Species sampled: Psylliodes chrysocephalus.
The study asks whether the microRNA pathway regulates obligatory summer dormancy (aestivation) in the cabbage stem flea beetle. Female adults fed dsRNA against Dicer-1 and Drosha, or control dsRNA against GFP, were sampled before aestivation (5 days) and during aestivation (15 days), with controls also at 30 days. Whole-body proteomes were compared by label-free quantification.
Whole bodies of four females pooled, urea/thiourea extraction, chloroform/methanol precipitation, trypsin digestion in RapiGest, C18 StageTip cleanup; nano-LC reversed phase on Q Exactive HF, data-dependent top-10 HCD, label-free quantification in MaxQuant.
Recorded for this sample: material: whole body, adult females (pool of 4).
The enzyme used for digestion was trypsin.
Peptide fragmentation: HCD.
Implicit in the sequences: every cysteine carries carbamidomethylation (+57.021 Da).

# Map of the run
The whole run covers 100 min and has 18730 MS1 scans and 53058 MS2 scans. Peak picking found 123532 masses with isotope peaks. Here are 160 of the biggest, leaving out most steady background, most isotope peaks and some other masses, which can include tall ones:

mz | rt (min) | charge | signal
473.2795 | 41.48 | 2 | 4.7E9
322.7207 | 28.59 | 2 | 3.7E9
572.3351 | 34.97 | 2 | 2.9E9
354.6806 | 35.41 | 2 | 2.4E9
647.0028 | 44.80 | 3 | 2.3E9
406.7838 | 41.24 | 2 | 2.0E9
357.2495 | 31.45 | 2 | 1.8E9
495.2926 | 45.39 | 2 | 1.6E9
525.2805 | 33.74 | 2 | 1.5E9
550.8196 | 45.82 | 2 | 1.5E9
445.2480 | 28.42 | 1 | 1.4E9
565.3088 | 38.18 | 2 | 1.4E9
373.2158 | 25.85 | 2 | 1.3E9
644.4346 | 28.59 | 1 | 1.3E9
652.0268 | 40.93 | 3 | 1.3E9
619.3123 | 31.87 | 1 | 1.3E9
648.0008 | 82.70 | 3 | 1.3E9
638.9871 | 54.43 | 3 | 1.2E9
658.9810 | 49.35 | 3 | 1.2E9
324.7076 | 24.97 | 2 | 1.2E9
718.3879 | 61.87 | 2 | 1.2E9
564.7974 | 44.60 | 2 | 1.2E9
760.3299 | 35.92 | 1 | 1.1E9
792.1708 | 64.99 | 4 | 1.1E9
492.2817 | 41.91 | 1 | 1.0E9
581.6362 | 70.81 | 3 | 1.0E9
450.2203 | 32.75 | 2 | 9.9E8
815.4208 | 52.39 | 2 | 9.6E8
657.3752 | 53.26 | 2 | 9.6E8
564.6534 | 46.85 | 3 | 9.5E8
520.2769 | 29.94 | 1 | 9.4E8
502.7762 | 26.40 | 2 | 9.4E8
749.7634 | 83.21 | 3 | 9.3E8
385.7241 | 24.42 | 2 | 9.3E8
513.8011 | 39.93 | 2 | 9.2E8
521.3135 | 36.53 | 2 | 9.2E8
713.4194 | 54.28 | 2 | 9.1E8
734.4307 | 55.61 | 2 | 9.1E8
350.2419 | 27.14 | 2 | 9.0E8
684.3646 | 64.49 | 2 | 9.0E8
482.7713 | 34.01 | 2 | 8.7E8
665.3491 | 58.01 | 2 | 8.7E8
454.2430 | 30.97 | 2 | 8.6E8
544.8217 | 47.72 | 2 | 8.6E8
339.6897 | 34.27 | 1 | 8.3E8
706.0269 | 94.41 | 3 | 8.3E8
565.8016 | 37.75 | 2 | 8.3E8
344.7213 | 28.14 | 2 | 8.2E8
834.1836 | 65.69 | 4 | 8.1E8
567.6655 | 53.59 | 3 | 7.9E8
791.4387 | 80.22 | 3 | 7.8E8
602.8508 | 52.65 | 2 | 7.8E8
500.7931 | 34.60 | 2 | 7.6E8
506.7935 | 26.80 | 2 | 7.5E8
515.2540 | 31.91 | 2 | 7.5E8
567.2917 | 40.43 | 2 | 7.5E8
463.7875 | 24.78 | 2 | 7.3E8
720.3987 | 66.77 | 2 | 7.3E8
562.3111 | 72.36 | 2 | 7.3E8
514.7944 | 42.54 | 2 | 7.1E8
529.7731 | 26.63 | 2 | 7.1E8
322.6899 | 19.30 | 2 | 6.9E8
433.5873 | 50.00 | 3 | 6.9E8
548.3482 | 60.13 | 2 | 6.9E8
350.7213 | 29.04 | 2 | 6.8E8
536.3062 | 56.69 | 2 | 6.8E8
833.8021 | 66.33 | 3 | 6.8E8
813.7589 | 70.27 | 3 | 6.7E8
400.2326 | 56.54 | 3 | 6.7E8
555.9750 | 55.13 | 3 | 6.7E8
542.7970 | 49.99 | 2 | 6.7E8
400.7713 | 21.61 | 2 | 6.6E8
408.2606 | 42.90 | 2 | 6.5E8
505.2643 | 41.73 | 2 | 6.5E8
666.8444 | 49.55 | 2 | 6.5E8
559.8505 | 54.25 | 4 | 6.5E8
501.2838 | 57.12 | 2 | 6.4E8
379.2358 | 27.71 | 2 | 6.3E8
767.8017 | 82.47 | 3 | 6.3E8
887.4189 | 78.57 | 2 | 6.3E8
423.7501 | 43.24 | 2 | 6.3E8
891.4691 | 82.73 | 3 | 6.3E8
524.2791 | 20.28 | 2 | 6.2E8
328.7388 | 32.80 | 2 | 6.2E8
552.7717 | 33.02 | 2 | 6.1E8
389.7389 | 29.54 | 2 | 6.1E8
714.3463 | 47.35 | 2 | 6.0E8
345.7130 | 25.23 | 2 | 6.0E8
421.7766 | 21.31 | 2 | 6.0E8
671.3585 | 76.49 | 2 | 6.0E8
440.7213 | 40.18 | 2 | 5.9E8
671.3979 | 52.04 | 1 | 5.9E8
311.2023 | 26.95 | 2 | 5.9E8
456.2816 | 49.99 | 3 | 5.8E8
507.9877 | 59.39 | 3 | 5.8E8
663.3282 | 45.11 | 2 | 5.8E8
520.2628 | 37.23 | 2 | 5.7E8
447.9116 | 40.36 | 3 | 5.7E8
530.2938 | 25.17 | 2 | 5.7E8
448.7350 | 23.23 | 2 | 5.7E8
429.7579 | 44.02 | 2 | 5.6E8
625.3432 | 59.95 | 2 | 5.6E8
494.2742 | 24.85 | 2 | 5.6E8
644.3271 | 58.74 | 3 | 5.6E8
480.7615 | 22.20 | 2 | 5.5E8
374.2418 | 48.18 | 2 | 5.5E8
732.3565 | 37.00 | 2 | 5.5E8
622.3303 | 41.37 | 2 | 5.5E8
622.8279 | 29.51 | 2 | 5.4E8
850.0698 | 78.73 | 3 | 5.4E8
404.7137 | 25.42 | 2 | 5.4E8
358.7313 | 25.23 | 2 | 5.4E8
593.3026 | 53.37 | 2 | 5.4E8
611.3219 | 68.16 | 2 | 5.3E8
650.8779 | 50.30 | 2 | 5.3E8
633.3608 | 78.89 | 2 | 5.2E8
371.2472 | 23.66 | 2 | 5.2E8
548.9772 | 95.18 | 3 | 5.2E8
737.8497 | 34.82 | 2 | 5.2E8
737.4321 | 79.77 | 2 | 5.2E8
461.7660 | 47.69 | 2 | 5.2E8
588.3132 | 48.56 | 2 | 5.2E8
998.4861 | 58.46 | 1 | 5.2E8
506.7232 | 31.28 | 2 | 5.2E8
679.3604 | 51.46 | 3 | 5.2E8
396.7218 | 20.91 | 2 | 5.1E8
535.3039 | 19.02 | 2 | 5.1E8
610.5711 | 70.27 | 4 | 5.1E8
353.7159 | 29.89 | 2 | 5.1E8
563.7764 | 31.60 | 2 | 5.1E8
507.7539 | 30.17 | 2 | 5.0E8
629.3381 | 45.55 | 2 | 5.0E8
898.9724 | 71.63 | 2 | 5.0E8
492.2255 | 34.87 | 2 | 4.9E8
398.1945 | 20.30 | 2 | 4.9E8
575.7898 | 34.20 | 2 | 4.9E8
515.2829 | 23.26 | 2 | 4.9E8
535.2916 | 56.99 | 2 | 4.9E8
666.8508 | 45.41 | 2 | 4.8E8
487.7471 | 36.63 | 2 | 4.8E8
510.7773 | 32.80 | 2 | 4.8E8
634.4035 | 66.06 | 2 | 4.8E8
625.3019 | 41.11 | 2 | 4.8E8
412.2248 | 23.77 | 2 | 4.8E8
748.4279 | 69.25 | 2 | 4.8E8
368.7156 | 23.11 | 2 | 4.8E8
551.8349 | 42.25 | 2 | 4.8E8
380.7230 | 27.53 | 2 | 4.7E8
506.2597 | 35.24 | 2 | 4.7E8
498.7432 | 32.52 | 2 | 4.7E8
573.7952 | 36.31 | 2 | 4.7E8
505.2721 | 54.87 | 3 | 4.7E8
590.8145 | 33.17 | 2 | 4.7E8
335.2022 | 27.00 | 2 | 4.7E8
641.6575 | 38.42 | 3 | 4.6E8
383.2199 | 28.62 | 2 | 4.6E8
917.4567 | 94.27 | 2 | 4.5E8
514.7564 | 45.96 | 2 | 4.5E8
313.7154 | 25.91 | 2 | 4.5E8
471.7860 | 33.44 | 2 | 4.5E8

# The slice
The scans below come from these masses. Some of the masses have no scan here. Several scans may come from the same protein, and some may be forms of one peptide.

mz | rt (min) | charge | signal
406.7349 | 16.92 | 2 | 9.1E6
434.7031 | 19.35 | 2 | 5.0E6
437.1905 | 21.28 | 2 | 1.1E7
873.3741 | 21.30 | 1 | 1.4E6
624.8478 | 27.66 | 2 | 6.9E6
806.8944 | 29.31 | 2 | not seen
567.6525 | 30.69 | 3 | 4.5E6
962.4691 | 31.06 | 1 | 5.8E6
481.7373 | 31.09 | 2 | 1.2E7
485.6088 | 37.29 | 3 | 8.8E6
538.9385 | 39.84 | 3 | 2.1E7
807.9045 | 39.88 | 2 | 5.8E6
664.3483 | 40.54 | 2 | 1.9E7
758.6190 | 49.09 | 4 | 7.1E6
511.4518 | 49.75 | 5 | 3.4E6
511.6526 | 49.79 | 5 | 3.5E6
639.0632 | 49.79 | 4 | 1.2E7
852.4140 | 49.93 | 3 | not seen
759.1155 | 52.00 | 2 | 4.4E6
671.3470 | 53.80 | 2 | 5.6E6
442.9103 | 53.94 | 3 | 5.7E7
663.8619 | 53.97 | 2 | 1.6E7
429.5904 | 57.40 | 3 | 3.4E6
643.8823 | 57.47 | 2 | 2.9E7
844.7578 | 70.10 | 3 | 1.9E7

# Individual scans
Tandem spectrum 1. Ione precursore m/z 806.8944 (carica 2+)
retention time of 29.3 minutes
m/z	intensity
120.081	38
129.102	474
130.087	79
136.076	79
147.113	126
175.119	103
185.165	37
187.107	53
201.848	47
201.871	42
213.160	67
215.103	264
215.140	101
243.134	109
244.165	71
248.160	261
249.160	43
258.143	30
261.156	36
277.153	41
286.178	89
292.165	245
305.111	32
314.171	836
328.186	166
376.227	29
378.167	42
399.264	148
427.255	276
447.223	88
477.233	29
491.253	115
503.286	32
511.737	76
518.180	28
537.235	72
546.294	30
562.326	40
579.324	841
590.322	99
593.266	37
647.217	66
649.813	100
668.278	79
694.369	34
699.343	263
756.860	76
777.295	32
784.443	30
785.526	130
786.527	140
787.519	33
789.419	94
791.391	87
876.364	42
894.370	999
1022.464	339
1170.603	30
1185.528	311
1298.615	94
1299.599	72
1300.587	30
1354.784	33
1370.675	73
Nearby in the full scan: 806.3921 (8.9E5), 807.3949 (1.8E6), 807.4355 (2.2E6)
Leading candidate: VDVLYKPEMCETK as its M+1 isotope
Reliability: 99%
Source protein: peptidylprolyl isomerase (PSYICH_LOCUS13181, A0A9P0D1L7)
Matched peaks: y1-H2O+ 129.102, y1-NH3+ 130.087, imm Y 136.076, y1+ 147.113, internal VL-CO 185.165, a2+ 187.107, internal VL 213.160, b2+ 215.103, y2+ 248.160, internal LY-CO 249.160, internal LY 277.153, a3+ 286.178, internal YK 292.165, b3+ 314.171, internal DVL 328.186, b4+ 427.255, internal DVLY 491.253, y8++ 511.737, y4+ 537.235, a5+ 562.326, b5+ 590.322, y9++ 593.266, internal PEMCE 647.217, y10++ 649.813, y5+ 668.278, y11++ 699.343, y12++ 756.860, y7-H2O+ 876.364, y7+ 894.370, y8+ 1022.464, y9+ 1185.528, y10+ 1298.615

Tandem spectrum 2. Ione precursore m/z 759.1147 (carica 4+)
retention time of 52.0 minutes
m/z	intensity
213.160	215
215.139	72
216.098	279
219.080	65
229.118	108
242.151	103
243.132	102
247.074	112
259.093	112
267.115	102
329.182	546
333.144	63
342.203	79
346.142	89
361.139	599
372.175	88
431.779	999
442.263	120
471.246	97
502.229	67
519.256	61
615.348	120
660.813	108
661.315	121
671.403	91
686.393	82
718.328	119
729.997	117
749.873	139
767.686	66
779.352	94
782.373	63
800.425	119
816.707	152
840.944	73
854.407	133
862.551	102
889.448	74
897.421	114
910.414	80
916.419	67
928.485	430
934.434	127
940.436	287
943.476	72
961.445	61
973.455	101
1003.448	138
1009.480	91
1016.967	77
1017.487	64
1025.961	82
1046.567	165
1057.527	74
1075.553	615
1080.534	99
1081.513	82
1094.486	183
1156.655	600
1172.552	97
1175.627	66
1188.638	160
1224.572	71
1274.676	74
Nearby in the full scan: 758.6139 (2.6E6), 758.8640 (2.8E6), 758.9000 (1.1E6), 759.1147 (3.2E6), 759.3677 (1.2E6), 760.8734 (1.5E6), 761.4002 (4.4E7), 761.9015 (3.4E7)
Leading candidate: LVEEIFIHEDQDKN(deam)GFISHDEFSGPK as its M+2 isotope
Reliability: 90%
Source protein: peptidylprolyl isomerase (PSYICH_LOCUS13181, A0A9P0D1L7)
Matched peaks: b2+ 213.160, b3+ 342.203, internal EEI 372.175, b4+ 471.246, y9++ 502.229, y12++ 660.813, y12++ 13C 661.315, y13++ 718.328, y19+++ 729.997, y20+++ 767.686, y7+ 779.352, y14++ 782.373, y21+++ 816.707, y22+++ 854.407, y23+++ 897.421, y8+ 916.419, y24+++ 940.436, y17++ 961.445, y25+++ 973.455, y9+ 1003.448, y18++ 1025.961, y19++ 1094.486, y21++ 1224.572

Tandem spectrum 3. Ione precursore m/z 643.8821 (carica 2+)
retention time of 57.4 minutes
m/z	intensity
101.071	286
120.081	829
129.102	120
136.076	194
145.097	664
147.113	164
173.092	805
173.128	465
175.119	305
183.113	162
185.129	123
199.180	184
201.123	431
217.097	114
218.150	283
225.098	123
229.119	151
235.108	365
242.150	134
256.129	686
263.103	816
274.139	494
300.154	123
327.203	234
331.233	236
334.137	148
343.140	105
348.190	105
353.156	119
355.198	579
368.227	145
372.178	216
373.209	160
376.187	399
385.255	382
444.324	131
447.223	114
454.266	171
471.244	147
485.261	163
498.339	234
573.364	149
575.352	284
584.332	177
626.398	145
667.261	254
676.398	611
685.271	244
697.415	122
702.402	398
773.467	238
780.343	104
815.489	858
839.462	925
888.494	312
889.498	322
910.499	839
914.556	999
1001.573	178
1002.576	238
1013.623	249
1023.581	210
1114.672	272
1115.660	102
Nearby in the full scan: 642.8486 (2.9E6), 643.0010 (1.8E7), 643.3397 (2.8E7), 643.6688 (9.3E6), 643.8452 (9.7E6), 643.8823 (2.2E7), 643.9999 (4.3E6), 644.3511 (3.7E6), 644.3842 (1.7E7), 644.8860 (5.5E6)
Leading candidate: TATVVLEEIIAK
Reliability: 99%
Source protein: Dolichyl-diphosphooligosaccharide--protein glycosyltransferase subunit 1 (PSYICH_LOCUS916, A0A9P0G5B7)
Matched peaks: y1-H2O+ 129.102, a2+ 145.097, y1+ 147.113, b2+ 173.092, y2-NH3+ 201.123, y2+ 218.150, b3-H2O+ 256.129, b3+ 274.139, y3+ 331.233, b4-H2O+ 355.198, internal LEE 372.178, b4+ 373.209, y4+ 444.324, b5-H2O+ 454.266, internal VLEE 471.244, internal LEEI 485.261, y5+ 573.364, y6+ 702.402, y7+ 815.489, y8+ 914.556, y9+ 1013.623, y10+ 1114.672

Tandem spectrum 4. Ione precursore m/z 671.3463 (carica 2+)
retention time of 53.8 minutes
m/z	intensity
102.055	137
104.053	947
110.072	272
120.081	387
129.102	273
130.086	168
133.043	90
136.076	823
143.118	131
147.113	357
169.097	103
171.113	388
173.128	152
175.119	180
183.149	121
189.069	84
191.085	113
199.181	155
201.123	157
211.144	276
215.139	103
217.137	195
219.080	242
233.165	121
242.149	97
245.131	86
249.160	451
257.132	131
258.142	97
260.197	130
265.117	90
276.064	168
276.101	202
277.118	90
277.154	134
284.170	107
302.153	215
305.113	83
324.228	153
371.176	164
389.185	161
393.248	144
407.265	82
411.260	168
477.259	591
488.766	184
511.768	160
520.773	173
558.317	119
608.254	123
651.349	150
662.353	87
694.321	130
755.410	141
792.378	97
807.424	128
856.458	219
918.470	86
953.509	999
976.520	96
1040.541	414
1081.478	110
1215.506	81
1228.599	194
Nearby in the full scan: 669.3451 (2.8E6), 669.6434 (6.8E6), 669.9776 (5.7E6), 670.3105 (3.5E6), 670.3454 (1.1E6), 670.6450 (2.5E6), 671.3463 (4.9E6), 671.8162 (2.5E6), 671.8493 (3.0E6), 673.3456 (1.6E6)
Leading candidate: LGMSPTSNFFIK
Reliability: 99%
Source protein: protein-histidine N-methyltransferase (PSYICH_LOCUS4857, A0A9P0GAA2)
Matched peaks: imm M 104.053, imm F 120.081, y1-H2O+ 129.102, y1-NH3+ 130.086, a2+ 143.118, y1+ 147.113, b2+ 171.113, internal GM 189.069, internal MS-CO 191.085, internal MS 219.080, y2+ 260.197, internal GMS 276.101, b3+ 302.153, b4-H2O+ 371.176, b4+ 389.185, y3+ 407.265, y8++ 477.259, y9-H2O++ 511.768, y9++ 520.773, y5-NH3+ 651.349, internal PTSNFF 694.321, y6+ 755.410, y7+ 856.458, y8+ 953.509, y9+ 1040.541, y11+ 1228.599

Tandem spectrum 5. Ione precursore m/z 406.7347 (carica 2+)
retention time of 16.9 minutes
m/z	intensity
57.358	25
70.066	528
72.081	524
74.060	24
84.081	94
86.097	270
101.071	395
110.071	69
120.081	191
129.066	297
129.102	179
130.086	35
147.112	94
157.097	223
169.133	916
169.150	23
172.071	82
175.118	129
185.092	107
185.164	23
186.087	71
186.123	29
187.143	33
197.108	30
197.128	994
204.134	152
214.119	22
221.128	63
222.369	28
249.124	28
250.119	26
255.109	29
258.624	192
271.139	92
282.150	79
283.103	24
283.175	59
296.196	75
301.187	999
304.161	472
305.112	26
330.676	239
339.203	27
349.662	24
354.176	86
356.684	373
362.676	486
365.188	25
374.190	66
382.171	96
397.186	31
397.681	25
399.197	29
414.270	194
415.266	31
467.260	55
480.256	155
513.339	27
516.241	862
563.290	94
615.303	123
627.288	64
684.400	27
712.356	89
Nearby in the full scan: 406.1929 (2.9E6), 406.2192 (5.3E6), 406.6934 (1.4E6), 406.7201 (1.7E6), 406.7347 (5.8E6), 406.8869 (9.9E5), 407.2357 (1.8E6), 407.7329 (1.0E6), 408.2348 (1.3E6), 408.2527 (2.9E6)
Leading candidate: GAGNVIPGK
Reliability: 99%
Source protein: peptidylprolyl isomerase (PSYICH_LOCUS13181, A0A9P0D1L7)
Matched peaks: imm P 70.066, imm V 72.081, imm K-NH3 84.081, imm L/I 86.097, a2+ 101.071, b2+ 129.066, y1-H2O+ 129.102, y1-NH3+ 130.086, y1+ 147.112, b3+ 186.087, y2-H2O+ 186.123, y2+ 204.134, internal GNV 271.139, b4-NH3+ 283.103, y3-H2O+ 283.175, y3+ 301.187, b5-NH3+ 382.171, b5+ 399.197, y4+ 414.270, y5+ 513.339, y7+ 684.400

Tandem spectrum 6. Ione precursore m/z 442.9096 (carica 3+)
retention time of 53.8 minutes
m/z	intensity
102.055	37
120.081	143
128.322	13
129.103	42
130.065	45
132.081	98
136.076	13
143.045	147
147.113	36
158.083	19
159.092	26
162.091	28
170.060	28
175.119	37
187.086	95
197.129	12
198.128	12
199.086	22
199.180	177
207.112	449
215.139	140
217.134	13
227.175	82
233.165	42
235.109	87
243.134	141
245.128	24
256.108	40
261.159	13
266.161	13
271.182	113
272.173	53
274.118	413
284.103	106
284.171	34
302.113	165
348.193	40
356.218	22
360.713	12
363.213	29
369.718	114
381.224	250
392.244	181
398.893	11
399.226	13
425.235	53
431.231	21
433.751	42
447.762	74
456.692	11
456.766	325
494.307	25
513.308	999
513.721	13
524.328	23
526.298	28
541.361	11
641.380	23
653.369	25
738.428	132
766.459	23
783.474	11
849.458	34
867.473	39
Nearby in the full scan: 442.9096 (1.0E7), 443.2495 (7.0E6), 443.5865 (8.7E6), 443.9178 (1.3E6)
Leading candidate: DWIELELRPR
Reliability: 99%
Source protein: Dolichyl-diphosphooligosaccharide--protein glycosyltransferase subunit 1 (PSYICH_LOCUS916, A0A9P0G5B7)
Matched peaks: imm E 102.055, imm W 159.092, y1+ 175.119, internal IE-CO 215.139, internal IE 243.134, y4++ 271.182, y2+ 272.173, a2+ 274.118, b2-H2O+ 284.103, b2+ 302.113, internal IEL 356.218, y6++ 392.244, y7-H2O++ 447.762, y7++ 456.766, y8++ 513.308, y4-NH3+ 524.328, y4+ 541.361, y5-NH3+ 653.369, y6-NH3+ 766.459
Probable second peptide in the scan: SFIIEPFIPHK [z=3] - y1+ 147.113, b2+ 235.109, y2+ 284.171, b3+ 348.193, y3+ 381.224, y4+ 494.307, y5+ 641.380, y6+ 738.428, y7+ 867.473

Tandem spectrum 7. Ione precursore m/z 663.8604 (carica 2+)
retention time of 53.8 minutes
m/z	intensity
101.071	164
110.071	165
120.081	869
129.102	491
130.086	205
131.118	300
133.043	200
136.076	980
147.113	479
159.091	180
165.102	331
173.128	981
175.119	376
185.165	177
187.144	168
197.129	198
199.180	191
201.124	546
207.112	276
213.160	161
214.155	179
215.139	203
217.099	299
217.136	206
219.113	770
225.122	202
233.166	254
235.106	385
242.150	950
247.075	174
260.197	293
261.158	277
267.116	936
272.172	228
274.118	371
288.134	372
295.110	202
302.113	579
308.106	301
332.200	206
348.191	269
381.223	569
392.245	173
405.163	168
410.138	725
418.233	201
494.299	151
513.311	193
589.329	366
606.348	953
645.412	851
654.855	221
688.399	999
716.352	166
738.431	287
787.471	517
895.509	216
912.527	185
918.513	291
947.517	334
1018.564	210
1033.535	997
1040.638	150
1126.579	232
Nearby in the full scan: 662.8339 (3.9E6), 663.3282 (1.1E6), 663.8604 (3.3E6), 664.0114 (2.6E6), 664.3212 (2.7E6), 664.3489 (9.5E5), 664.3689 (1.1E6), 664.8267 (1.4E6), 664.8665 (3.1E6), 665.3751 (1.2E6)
The same neutral mass as scan 6, at another charge and at about the same time. The peaks in common include that scan's b2+, y1+, y2+, y6++ and y8++.
Leading candidate: DWIELELRPR
Reliability: 99%
Source protein: Dolichyl-diphosphooligosaccharide--protein glycosyltransferase subunit 1 (PSYICH_LOCUS916, A0A9P0G5B7)
Matched peaks: imm W 159.091, y1+ 175.119, y2+ 272.172, a2+ 274.118, b2+ 302.113, y6++ 392.245, y8++ 513.311, y9++ 606.348, p-H2O++ 654.855, y7+ 912.527
Probable second peptide in the scan: YMDMVVTEALR [z=2] - b2+ 295.110, b3+ 410.138, y5+ 589.329, y6+ 688.399, y7+ 787.471, y8+ 918.513, y9+ 1033.535

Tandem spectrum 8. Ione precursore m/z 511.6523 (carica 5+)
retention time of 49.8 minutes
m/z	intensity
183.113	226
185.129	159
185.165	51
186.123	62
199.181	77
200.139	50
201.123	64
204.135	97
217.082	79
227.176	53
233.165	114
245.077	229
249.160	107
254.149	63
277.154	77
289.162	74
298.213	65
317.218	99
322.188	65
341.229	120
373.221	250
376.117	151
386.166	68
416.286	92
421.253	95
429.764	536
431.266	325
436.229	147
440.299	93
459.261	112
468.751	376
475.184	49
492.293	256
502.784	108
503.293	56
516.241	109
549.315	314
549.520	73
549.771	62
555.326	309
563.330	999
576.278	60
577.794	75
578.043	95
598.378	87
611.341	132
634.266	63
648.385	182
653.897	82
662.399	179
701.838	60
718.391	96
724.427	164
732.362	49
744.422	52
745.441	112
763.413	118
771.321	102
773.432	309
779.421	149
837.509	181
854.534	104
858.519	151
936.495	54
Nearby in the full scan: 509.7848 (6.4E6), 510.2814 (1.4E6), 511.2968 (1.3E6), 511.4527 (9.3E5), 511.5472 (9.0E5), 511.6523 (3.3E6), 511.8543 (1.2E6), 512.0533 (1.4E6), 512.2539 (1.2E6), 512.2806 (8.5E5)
Leading candidate: NMLAEHDKLVEEIFIHEDQDK as its M+1 isotope
Reliability: 70%
Next best: other - 30%
Source protein: peptidylprolyl isomerase (PSYICH_LOCUS13181, A0A9P0D1L7), if the peptide is right
Matched peaks: y6++ 386.166, y8++ 516.241, y5+ 634.266, y18+++ 732.362, y6+ 771.321

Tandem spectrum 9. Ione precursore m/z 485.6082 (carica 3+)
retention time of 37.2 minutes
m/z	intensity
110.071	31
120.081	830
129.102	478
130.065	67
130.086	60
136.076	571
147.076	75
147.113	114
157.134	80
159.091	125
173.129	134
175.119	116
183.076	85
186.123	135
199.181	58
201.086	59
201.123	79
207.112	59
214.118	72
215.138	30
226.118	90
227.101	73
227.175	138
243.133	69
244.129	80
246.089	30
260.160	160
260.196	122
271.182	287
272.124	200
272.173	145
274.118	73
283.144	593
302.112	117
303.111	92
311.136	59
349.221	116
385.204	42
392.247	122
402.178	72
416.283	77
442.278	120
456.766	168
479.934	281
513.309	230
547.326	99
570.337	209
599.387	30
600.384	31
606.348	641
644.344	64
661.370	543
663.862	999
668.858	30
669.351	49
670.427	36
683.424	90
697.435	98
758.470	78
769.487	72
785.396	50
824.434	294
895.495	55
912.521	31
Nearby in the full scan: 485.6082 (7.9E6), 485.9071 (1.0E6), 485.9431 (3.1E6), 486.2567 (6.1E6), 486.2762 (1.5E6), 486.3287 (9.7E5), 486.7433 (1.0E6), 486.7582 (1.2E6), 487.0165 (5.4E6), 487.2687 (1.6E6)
Compared with scan 6, this peptide measures about 128.10 Da heavier. Recurring here: scan 6's y1+, y2+, y4++, y6++, y7++ and y8++.
Leading candidate: KDWIELELRPR
Reliability: 99%
Source protein: Dolichyl-diphosphooligosaccharide--protein glycosyltransferase subunit 1 (PSYICH_LOCUS916, A0A9P0G5B7)
Matched peaks: imm W 159.091, y1+ 175.119, b2-H2O+ 226.118, b2-NH3+ 227.101, b2+ 244.129, y4++ 271.182, y2+ 272.173, y6++ 392.247, y7++ 456.766, p-NH3+++ 479.934, y8++ 513.309, y9++ 606.348, y10++ 663.862, y7-NH3+ 895.495, y7+ 912.521

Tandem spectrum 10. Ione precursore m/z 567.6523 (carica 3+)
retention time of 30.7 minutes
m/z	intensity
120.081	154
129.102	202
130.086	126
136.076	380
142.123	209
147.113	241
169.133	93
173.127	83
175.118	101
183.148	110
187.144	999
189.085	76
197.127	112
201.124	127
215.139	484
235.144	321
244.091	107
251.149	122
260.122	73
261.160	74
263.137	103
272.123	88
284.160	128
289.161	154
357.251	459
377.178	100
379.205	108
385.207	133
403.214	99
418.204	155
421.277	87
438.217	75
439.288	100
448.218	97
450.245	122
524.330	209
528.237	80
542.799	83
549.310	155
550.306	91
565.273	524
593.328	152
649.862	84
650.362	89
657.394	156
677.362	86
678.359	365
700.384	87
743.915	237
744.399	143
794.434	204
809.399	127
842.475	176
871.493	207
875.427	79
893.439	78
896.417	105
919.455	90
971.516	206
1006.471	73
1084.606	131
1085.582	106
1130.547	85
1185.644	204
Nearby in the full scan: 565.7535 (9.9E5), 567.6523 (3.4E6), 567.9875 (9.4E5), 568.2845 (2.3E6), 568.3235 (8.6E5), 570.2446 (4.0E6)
Leading candidate: ITSTITLENAGKDPIK
Reliability: 99%
Source protein: Dolichyl-diphosphooligosaccharide--protein glycosyltransferase subunit 1 (PSYICH_LOCUS916, A0A9P0G5B7)
Matched peaks: y1-H2O+ 129.102, y1-NH3+ 130.086, y1+ 147.113, a2+ 187.144, internal TS 189.085, b2-H2O+ 197.127, b2+ 215.139, internal EN 244.091, b3-H2O+ 284.160, y3+ 357.251, b4-H2O+ 385.207, b4+ 403.214, y10++ 542.799, y11++ 593.328, y12++ 649.862, y12++ 13C 650.362, y6+ 657.394, y13++ 700.384, y14++ 743.915, y15++ 794.434, y8+ 842.475, y9+ 971.516, y10+ 1084.606, y11+ 1185.644
Probable second peptide in the scan: IHQAVQESMIFENR [z=3] - y1+ 175.118, b2+ 251.149, y2+ 289.161, y3+ 418.204, b4+ 450.245, b5+ 549.310, y4+ 565.273, y5+ 678.359, y6+ 809.399

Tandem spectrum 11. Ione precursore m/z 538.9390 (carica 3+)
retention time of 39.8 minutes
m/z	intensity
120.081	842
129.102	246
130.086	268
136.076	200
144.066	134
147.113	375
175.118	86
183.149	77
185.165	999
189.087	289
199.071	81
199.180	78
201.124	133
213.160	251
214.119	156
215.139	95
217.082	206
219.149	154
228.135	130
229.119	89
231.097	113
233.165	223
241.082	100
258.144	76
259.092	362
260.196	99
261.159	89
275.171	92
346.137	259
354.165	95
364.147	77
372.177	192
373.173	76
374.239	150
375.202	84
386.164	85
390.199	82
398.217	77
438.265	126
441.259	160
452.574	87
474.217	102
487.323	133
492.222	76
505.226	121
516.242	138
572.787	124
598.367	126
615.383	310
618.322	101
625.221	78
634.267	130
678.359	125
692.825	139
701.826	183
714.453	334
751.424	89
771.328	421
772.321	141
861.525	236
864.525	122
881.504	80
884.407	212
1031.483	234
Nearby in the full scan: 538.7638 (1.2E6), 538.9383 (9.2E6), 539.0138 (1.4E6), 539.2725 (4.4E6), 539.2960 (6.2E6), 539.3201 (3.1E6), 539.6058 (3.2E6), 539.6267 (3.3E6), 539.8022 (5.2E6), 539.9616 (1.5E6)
Leading candidate: LVEEIFIHEDQDK
Reliability: 98%
Source protein: peptidylprolyl isomerase (PSYICH_LOCUS13181, A0A9P0D1L7)
Matched peaks: imm F 120.081, y1-H2O+ 129.102, y1-NH3+ 130.086, y1+ 147.113, a2+ 185.165, internal VE-CO 201.124, b2+ 213.160, internal VE 229.119, internal EE-CO 231.097, internal IF-CO 233.165, internal EE-H2O 241.082, internal EE 259.092, internal IF 261.159, internal EEI-H2O 354.165, internal EEI 372.177, y3-NH3+ 373.173, y6++ 386.164, y3+ 390.199, internal FIH 398.217, y4+ 505.226, y8++ 516.242, y9++ 572.787, y5+ 634.267, y11-H2O++ 692.825, y11++ 701.826, y6+ 771.328, y7+ 884.407, y8+ 1031.483
Probable second peptide in the scan: DTFVQIVQK [z=2] - b2+ 217.082, y2+ 275.171, b3+ 364.147, y3+ 374.239, y4+ 487.323, y5+ 615.383, y6+ 714.453, y7+ 861.525

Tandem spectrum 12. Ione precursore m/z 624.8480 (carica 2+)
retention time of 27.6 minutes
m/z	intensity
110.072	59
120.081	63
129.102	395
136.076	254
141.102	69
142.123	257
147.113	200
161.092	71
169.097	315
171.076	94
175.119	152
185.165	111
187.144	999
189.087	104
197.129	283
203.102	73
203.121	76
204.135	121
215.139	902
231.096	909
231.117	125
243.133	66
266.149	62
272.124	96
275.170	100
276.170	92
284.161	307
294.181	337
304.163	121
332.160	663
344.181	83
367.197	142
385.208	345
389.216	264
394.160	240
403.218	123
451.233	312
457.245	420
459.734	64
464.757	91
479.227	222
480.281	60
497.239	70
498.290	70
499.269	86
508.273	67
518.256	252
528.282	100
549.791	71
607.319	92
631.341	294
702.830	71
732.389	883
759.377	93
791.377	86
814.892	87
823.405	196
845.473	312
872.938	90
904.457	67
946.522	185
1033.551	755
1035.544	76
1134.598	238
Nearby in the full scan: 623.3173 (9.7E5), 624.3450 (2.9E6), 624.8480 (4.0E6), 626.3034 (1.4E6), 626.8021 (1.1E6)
Leading candidate: ITSTITLENAGK as its M+1 isotope
Reliability: 99%
Source protein: Dolichyl-diphosphooligosaccharide--protein glycosyltransferase subunit 1 (PSYICH_LOCUS916, A0A9P0G5B7)
Matched peaks: y1-H2O+ 129.102, y1+ 147.113, internal TS-CO 161.092, internal TS-H2O 171.076, a2+ 187.144, internal TS 189.087, b2-H2O+ 197.129, y2+ 204.135, b2+ 215.139, internal LE 243.133, y3+ 275.170, b3-H2O+ 284.161, internal TLE 344.181, b4-H2O+ 385.208, y4+ 389.216, b4+ 403.218, y9-H2O++ 464.757, b5-H2O+ 498.290, y10-H2O++ 508.273, y5+ 518.256, y6+ 631.341, y7+ 732.389, y8+ 845.473, y9+ 946.522, y10+ 1033.551, y11+ 1134.598

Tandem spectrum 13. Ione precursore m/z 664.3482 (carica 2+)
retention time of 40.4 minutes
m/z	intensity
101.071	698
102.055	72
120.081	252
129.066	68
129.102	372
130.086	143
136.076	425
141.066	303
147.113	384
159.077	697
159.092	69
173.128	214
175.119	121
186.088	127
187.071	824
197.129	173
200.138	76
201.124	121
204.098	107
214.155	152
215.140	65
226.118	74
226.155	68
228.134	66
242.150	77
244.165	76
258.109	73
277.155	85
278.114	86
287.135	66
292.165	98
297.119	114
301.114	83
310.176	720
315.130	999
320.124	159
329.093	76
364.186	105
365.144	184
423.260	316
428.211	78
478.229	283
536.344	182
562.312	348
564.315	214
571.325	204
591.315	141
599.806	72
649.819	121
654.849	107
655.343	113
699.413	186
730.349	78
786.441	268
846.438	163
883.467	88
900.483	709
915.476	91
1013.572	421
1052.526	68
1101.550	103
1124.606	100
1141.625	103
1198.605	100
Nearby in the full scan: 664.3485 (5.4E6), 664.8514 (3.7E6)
Leading candidate: GEQINSYLIYK
Reliability: 99%
Source protein: Dolichyl-diphosphooligosaccharide--protein glycosyltransferase subunit 1 (PSYICH_LOCUS916, A0A9P0G5B7)
Matched peaks: imm Q 101.071, imm E 102.055, y1-H2O+ 129.102, y1-NH3+ 130.086, imm Y 136.076, y1+ 147.113, a2+ 159.077, b2+ 187.071, internal IN-CO 200.138, internal QI-CO 214.155, internal IN 228.134, internal QI 242.150, internal EQ 258.109, internal YL 277.155, a3+ 287.135, y2-H2O+ 292.165, b3-H2O+ 297.119, y2+ 310.176, b3+ 315.130, internal SYL 364.186, internal NSY 365.144, y3+ 423.260, b4+ 428.211, internal INSY 478.229, y4+ 536.344, y9-H2O++ 562.312, p-H2O++ 655.343, y5+ 699.413, y6+ 786.441, y7+ 900.483, y8+ 1013.572, y9-NH3+ 1124.606, y9+ 1141.625

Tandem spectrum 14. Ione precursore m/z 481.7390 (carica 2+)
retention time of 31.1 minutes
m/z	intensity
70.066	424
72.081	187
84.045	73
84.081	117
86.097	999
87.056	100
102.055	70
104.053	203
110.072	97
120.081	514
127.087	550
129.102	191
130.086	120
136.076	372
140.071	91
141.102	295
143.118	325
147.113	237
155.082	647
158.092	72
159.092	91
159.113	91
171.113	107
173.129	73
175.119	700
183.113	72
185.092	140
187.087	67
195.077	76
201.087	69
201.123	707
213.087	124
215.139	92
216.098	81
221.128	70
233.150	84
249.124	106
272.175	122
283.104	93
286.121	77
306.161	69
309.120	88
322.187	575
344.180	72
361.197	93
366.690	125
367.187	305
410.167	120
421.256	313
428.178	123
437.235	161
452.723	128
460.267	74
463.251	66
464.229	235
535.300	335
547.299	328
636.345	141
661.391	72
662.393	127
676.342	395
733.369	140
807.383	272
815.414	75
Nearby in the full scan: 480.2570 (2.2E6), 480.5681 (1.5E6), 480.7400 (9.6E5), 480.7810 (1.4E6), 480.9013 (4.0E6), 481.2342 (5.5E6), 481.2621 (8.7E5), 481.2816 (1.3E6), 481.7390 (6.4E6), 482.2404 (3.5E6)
Leading candidate: (pyro)-QTNTNVFR
Reliability: 99%
Source protein: peptidylprolyl isomerase (PSYICH_LOCUS13181, A0A9P0D1L7)
Matched peaks: imm V 72.081, a1+ 84.045, imm N 87.056, imm F 120.081, y1-NH3+ 158.092, y1+ 175.119, a2+ 185.092, b2-H2O+ 195.077, b2+ 213.087, b3-H2O+ 309.120, y2+ 322.187, y6-H2O++ 366.690, y6-NH3++ 367.187, b4-H2O+ 410.167, y3+ 421.256, b4+ 428.178, y4+ 535.300, y5+ 636.345, y6-NH3+ 733.369

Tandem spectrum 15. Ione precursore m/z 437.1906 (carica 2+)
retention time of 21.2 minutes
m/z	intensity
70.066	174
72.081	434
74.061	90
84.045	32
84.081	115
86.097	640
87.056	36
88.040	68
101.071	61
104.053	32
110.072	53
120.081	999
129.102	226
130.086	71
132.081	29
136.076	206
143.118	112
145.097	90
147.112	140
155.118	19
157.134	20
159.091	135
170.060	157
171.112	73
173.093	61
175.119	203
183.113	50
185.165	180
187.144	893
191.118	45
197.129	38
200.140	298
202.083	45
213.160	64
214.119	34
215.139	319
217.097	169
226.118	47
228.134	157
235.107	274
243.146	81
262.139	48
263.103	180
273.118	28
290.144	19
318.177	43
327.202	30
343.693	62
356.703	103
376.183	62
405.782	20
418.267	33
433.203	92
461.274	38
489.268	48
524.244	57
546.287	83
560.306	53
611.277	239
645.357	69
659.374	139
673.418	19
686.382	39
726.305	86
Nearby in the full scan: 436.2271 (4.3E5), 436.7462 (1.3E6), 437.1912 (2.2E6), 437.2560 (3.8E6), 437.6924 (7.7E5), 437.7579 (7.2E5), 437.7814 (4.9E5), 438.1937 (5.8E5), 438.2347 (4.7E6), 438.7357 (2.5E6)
Leading candidate: FDSSFDR
Reliability: 95%
Source protein: peptidylprolyl isomerase (PSYICH_LOCUS13181, A0A9P0D1L7)
Matched peaks: imm D 88.040, imm F 120.081, y1+ 175.119, a2+ 235.107, b2+ 263.103, y2-NH3+ 273.118, y2+ 290.144, y4+ 524.244, y5+ 611.277, y6+ 726.305

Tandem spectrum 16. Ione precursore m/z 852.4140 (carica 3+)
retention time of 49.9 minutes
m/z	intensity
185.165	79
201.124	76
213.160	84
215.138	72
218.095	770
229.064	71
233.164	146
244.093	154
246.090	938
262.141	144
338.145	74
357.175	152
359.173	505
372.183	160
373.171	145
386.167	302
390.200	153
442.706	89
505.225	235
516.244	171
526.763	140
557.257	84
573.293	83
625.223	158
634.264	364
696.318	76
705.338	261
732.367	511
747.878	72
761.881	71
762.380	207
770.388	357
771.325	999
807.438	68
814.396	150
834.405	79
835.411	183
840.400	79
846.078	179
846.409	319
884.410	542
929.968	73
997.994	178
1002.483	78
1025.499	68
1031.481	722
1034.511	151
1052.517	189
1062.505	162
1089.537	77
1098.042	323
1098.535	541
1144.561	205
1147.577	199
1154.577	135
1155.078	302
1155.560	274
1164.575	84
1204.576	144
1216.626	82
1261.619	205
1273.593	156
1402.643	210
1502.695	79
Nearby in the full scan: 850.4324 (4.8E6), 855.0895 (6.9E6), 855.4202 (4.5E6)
Leading candidate: NMLAEHDKLVEEIFIHEDQDK as its M+2 isotope
Reliability: 99%
Source protein: peptidylprolyl isomerase (PSYICH_LOCUS13181, A0A9P0D1L7)
Matched peaks: internal LV-CO 185.165, internal LV 213.160, a2+ 218.095, b2-NH3+ 229.064, internal DQ 244.093, b2+ 246.090, y2+ 262.141, internal AEH 338.145, b3+ 359.173, y3-H2O+ 372.183, y3-NH3+ 373.171, y6++ 386.167, y3+ 390.200, y7++ 442.706, y4+ 505.225, y8++ 516.244, b9++ 526.763, y5+ 634.264, b6+ 696.318, b12++ 705.338, b13++ 761.881, b13++ 13C 762.380, y6+ 771.325, b14++ 835.411, p-NH3+++ 846.078, p-NH3+++ 13C 846.409, y7+ 884.410, y16++ 997.994, y8+ 1031.481, b9-H2O+ 1034.511, b9+ 1052.517, y17++ 1062.505, y18++ 1098.042, y18++ 13C 1098.535, y9+ 1144.561, y19++ 1154.577, y19++ 13C 1155.078, y10+ 1273.593, y11+ 1402.643

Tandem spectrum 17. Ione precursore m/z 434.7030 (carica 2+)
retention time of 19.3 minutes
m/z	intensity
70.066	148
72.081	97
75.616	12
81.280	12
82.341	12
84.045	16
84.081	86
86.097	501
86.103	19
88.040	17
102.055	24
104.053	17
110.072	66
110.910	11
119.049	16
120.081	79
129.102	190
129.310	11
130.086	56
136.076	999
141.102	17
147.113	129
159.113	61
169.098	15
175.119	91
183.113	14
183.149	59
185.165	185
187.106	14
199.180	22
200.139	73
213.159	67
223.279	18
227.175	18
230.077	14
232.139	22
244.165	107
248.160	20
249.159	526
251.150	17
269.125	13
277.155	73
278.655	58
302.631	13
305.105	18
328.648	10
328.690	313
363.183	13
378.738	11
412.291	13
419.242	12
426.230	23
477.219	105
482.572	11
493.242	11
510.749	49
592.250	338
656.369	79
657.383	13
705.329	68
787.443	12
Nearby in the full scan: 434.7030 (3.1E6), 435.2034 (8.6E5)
Leading candidate: YLDNMGR
Reliability: 99%
Source protein: Dolichyl-diphosphooligosaccharide--protein glycosyltransferase subunit 1 (PSYICH_LOCUS916, A0A9P0G5B7)
Matched peaks: imm L/I 86.097, imm D 88.040, imm M 104.053, imm Y 136.076, y1+ 175.119, internal DN 230.077, y2+ 232.139, a2+ 249.159, b2+ 277.155, y3+ 363.183, y4+ 477.219, y5+ 592.250, y6+ 705.329

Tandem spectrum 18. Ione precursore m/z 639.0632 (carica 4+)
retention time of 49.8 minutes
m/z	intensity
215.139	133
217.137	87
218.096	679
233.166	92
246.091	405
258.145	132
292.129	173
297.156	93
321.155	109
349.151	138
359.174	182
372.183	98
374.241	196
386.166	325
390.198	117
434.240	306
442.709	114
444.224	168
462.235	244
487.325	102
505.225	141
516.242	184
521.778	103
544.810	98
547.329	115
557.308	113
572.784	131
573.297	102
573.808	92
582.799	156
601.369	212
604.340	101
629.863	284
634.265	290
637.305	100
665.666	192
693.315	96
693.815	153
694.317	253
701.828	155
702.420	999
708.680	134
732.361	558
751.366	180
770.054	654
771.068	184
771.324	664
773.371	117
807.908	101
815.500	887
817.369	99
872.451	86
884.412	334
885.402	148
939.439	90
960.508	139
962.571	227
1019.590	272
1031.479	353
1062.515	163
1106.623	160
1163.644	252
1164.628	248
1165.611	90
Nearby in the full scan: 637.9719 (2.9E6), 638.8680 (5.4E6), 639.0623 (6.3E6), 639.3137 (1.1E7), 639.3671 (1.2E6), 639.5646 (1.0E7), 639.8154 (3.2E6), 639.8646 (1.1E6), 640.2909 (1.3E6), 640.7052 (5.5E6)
Against scan 11, the neutral mass is about 938.43 Da heavier. Recurring here: that scan's y5+, y6+, y6++, y7+, y8+, y8++, y9++ and y11++.
Leading candidate: NMLAEHDKLVEEIFIHEDQDK
Reliability: 99%
Source protein: peptidylprolyl isomerase (PSYICH_LOCUS13181, A0A9P0D1L7)
Matched peaks: a2+ 218.096, b2+ 246.091, b3+ 359.174, y3-H2O+ 372.183, internal IFI 374.241, y6++ 386.166, y3+ 390.198, y7++ 442.709, y4+ 505.225, y8++ 516.242, y9++ 572.784, y5+ 634.265, y10++ 637.305, y16+++ 665.666, y11-NH3++ 693.315, y11-NH3++ 13C 693.815, y11-NH3++ 13C2 694.317, y11++ 701.828, y17+++ 708.680, y18+++ 732.361, y12++ 751.366, y19+++ 770.054, y6+ 771.324, y13++ 807.908, y7+ 884.412, b8+ 939.439, y8+ 1031.479, y17++ 1062.515

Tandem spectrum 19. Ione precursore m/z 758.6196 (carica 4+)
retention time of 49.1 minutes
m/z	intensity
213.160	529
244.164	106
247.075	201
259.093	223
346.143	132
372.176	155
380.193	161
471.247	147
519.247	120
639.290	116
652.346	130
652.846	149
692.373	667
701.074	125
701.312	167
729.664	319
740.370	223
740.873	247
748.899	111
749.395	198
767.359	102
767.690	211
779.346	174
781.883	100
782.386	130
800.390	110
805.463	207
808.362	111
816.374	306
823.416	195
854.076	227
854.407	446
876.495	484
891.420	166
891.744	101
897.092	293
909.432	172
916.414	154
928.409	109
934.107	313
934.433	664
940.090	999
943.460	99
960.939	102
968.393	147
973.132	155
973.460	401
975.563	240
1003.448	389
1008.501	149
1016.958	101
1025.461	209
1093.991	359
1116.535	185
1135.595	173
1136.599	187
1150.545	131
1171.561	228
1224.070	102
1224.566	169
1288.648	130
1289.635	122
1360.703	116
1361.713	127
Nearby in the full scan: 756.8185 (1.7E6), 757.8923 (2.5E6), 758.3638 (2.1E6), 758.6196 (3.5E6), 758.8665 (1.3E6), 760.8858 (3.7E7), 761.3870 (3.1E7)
Leading candidate: LVEEIFIHEDQDKNGFISHDEFSGPK as its M+1 isotope
Reliability: 99%
Source protein: peptidylprolyl isomerase (PSYICH_LOCUS13181, A0A9P0D1L7)
Matched peaks: b2+ 213.160, y2+ 244.164, internal EEI 372.176, internal IHE 380.193, b4+ 471.247, internal EEIF 519.247, y19+++ 729.664, y20+++ 767.359, y20+++ 13C 767.690, y7+ 779.346, y14++ 781.883, y14++ 13C 782.386, y21+++ 816.374, y22+++ 854.076, y22+++ 13C 854.407, y23+++ 897.092, y8+ 916.414, y17++ 960.939, y25+++ 973.132, y25+++ 13C 973.460, y9+ 1003.448, y18-NH3++ 1016.958, y18++ 1025.461, y19++ 1093.991, y10+ 1116.535, y20++ 1150.545, y21++ 1224.070, y21++ 13C 1224.566

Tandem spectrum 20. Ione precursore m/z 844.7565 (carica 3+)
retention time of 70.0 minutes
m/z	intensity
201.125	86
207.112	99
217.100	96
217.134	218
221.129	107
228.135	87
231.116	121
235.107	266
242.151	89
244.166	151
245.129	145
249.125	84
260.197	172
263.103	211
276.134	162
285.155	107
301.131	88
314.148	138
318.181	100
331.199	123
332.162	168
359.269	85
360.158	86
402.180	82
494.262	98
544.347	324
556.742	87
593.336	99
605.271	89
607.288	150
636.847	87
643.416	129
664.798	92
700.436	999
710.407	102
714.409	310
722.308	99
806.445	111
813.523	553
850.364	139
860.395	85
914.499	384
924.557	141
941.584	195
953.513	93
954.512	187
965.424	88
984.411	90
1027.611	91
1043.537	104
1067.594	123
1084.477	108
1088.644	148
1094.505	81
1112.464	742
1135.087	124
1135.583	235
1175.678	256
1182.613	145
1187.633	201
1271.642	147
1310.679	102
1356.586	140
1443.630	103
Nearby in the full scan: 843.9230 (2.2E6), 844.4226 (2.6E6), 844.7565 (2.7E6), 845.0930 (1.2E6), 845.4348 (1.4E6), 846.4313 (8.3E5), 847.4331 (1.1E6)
Leading candidate: FDSSFDREQPFSFQLGVGQVIK as its M+1 isotope
Reliability: 99%
Source protein: peptidylprolyl isomerase (PSYICH_LOCUS13181, A0A9P0D1L7)
Matched peaks: internal PF-CO 217.134, internal QV 228.135, a2+ 235.107, internal QL 242.151, y4++ 244.166, internal PF 245.129, y2+ 260.197, b2+ 263.103, internal FQ 276.134, internal VGQ 285.155, internal PFS-H2O 314.148, internal PFS 332.162, y3+ 359.269, y5+ 544.347, b9++ 556.742, b10++ 605.271, internal PFSFQ 607.288, y6+ 643.416, y7+ 700.436, y13++ 710.407, b12++ 722.308, y8+ 813.523, y9-NH3+ 924.557, y9+ 941.584, b8+ 984.411, a9+ 1084.477, y10+ 1088.644, b9+ 1112.464, y20++ 1135.087, y20++ 13C 1135.583, y11+ 1175.678, b11+ 1356.586, b12+ 1443.630

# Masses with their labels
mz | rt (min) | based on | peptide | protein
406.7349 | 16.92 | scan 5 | GAGNVIPGK | peptidylprolyl isomerase (A0A9P0D1L7)
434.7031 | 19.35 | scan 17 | YLDNMGR | Dolichyl-diphosphooligosaccharide--protein glycosyltransferase subunit 1 (A0A9P0G5B7)
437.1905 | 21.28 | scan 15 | FDSSFDR | peptidylprolyl isomerase (A0A9P0D1L7)
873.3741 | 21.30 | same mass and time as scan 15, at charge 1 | FDSSFDR | peptidylprolyl isomerase (A0A9P0D1L7)
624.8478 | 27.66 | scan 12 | ITSTITLENAGK as its M+1 isotope | Dolichyl-diphosphooligosaccharide--protein glycosyltransferase subunit 1 (A0A9P0G5B7)
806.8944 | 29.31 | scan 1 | VDVLYKPEMCETK as its M+1 isotope | peptidylprolyl isomerase (A0A9P0D1L7)
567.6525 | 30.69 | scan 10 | ITSTITLENAGKDPIK | Dolichyl-diphosphooligosaccharide--protein glycosyltransferase subunit 1 (A0A9P0G5B7)
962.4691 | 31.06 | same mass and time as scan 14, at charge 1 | (pyro)-QTNTNVFR | peptidylprolyl isomerase (A0A9P0D1L7)
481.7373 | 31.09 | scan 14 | (pyro)-QTNTNVFR | peptidylprolyl isomerase (A0A9P0D1L7)
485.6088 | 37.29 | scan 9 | KDWIELELRPR | Dolichyl-diphosphooligosaccharide--protein glycosyltransferase subunit 1 (A0A9P0G5B7)
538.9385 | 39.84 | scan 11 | LVEEIFIHEDQDK | peptidylprolyl isomerase (A0A9P0D1L7)
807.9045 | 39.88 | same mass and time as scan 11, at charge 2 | LVEEIFIHEDQDK | peptidylprolyl isomerase (A0A9P0D1L7)
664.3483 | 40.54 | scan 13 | GEQINSYLIYK | Dolichyl-diphosphooligosaccharide--protein glycosyltransferase subunit 1 (A0A9P0G5B7)
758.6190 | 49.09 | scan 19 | LVEEIFIHEDQDKNGFISHDEFSGPK as its M+1 isotope | peptidylprolyl isomerase (A0A9P0D1L7)
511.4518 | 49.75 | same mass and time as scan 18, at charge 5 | NMLAEHDKLVEEIFIHEDQDK | peptidylprolyl isomerase (A0A9P0D1L7)
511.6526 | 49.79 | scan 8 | NMLAEHDKLVEEIFIHEDQDK as its M+1 isotope (uncertain) | peptidylprolyl isomerase (A0A9P0D1L7), if the peptide is right
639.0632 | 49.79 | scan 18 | NMLAEHDKLVEEIFIHEDQDK | peptidylprolyl isomerase (A0A9P0D1L7)
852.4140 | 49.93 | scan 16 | NMLAEHDKLVEEIFIHEDQDK as its M+2 isotope | peptidylprolyl isomerase (A0A9P0D1L7)
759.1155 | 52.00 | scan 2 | LVEEIFIHEDQDKN(deam)GFISHDEFSGPK as its M+2 isotope | peptidylprolyl isomerase (A0A9P0D1L7)
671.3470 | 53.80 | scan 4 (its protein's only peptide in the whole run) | LGMSPTSNFFIK | protein-histidine N-methyltransferase (A0A9P0GAA2) (rests on one peptide)
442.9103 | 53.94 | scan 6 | DWIELELRPR | Dolichyl-diphosphooligosaccharide--protein glycosyltransferase subunit 1 (A0A9P0G5B7)
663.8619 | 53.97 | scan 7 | DWIELELRPR | Dolichyl-diphosphooligosaccharide--protein glycosyltransferase subunit 1 (A0A9P0G5B7)
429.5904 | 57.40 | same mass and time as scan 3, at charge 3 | TATVVLEEIIAK | Dolichyl-diphosphooligosaccharide--protein glycosyltransferase subunit 1 (A0A9P0G5B7)
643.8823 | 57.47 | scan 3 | TATVVLEEIIAK | Dolichyl-diphosphooligosaccharide--protein glycosyltransferase subunit 1 (A0A9P0G5B7)
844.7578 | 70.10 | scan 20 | FDSSFDREQPFSFQLGVGQVIK as its M+1 isotope | peptidylprolyl isomerase (A0A9P0D1L7)

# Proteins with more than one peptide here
- Scans 1, 2, 5, 11, 14, 15, 16, 18, 19 and 20: 8 peptides of peptidylprolyl isomerase (PSYICH_LOCUS13181, A0A9P0D1L7). These scans cover residues 27-39, 60-81, 110-118, 135-142 and 179-212 of its 216 residues. Scan 8 may belong here too.
- Scans 3, 6, 7, 9, 10, 12, 13 and 17: 7 peptides of Dolichyl-diphosphooligosaccharide--protein glycosyltransferase subunit 1 (PSYICH_LOCUS916, A0A9P0G5B7). These scans cover residues 17-27, 42-57, 112-123, 295-305 and 387-393 of its 459 residues.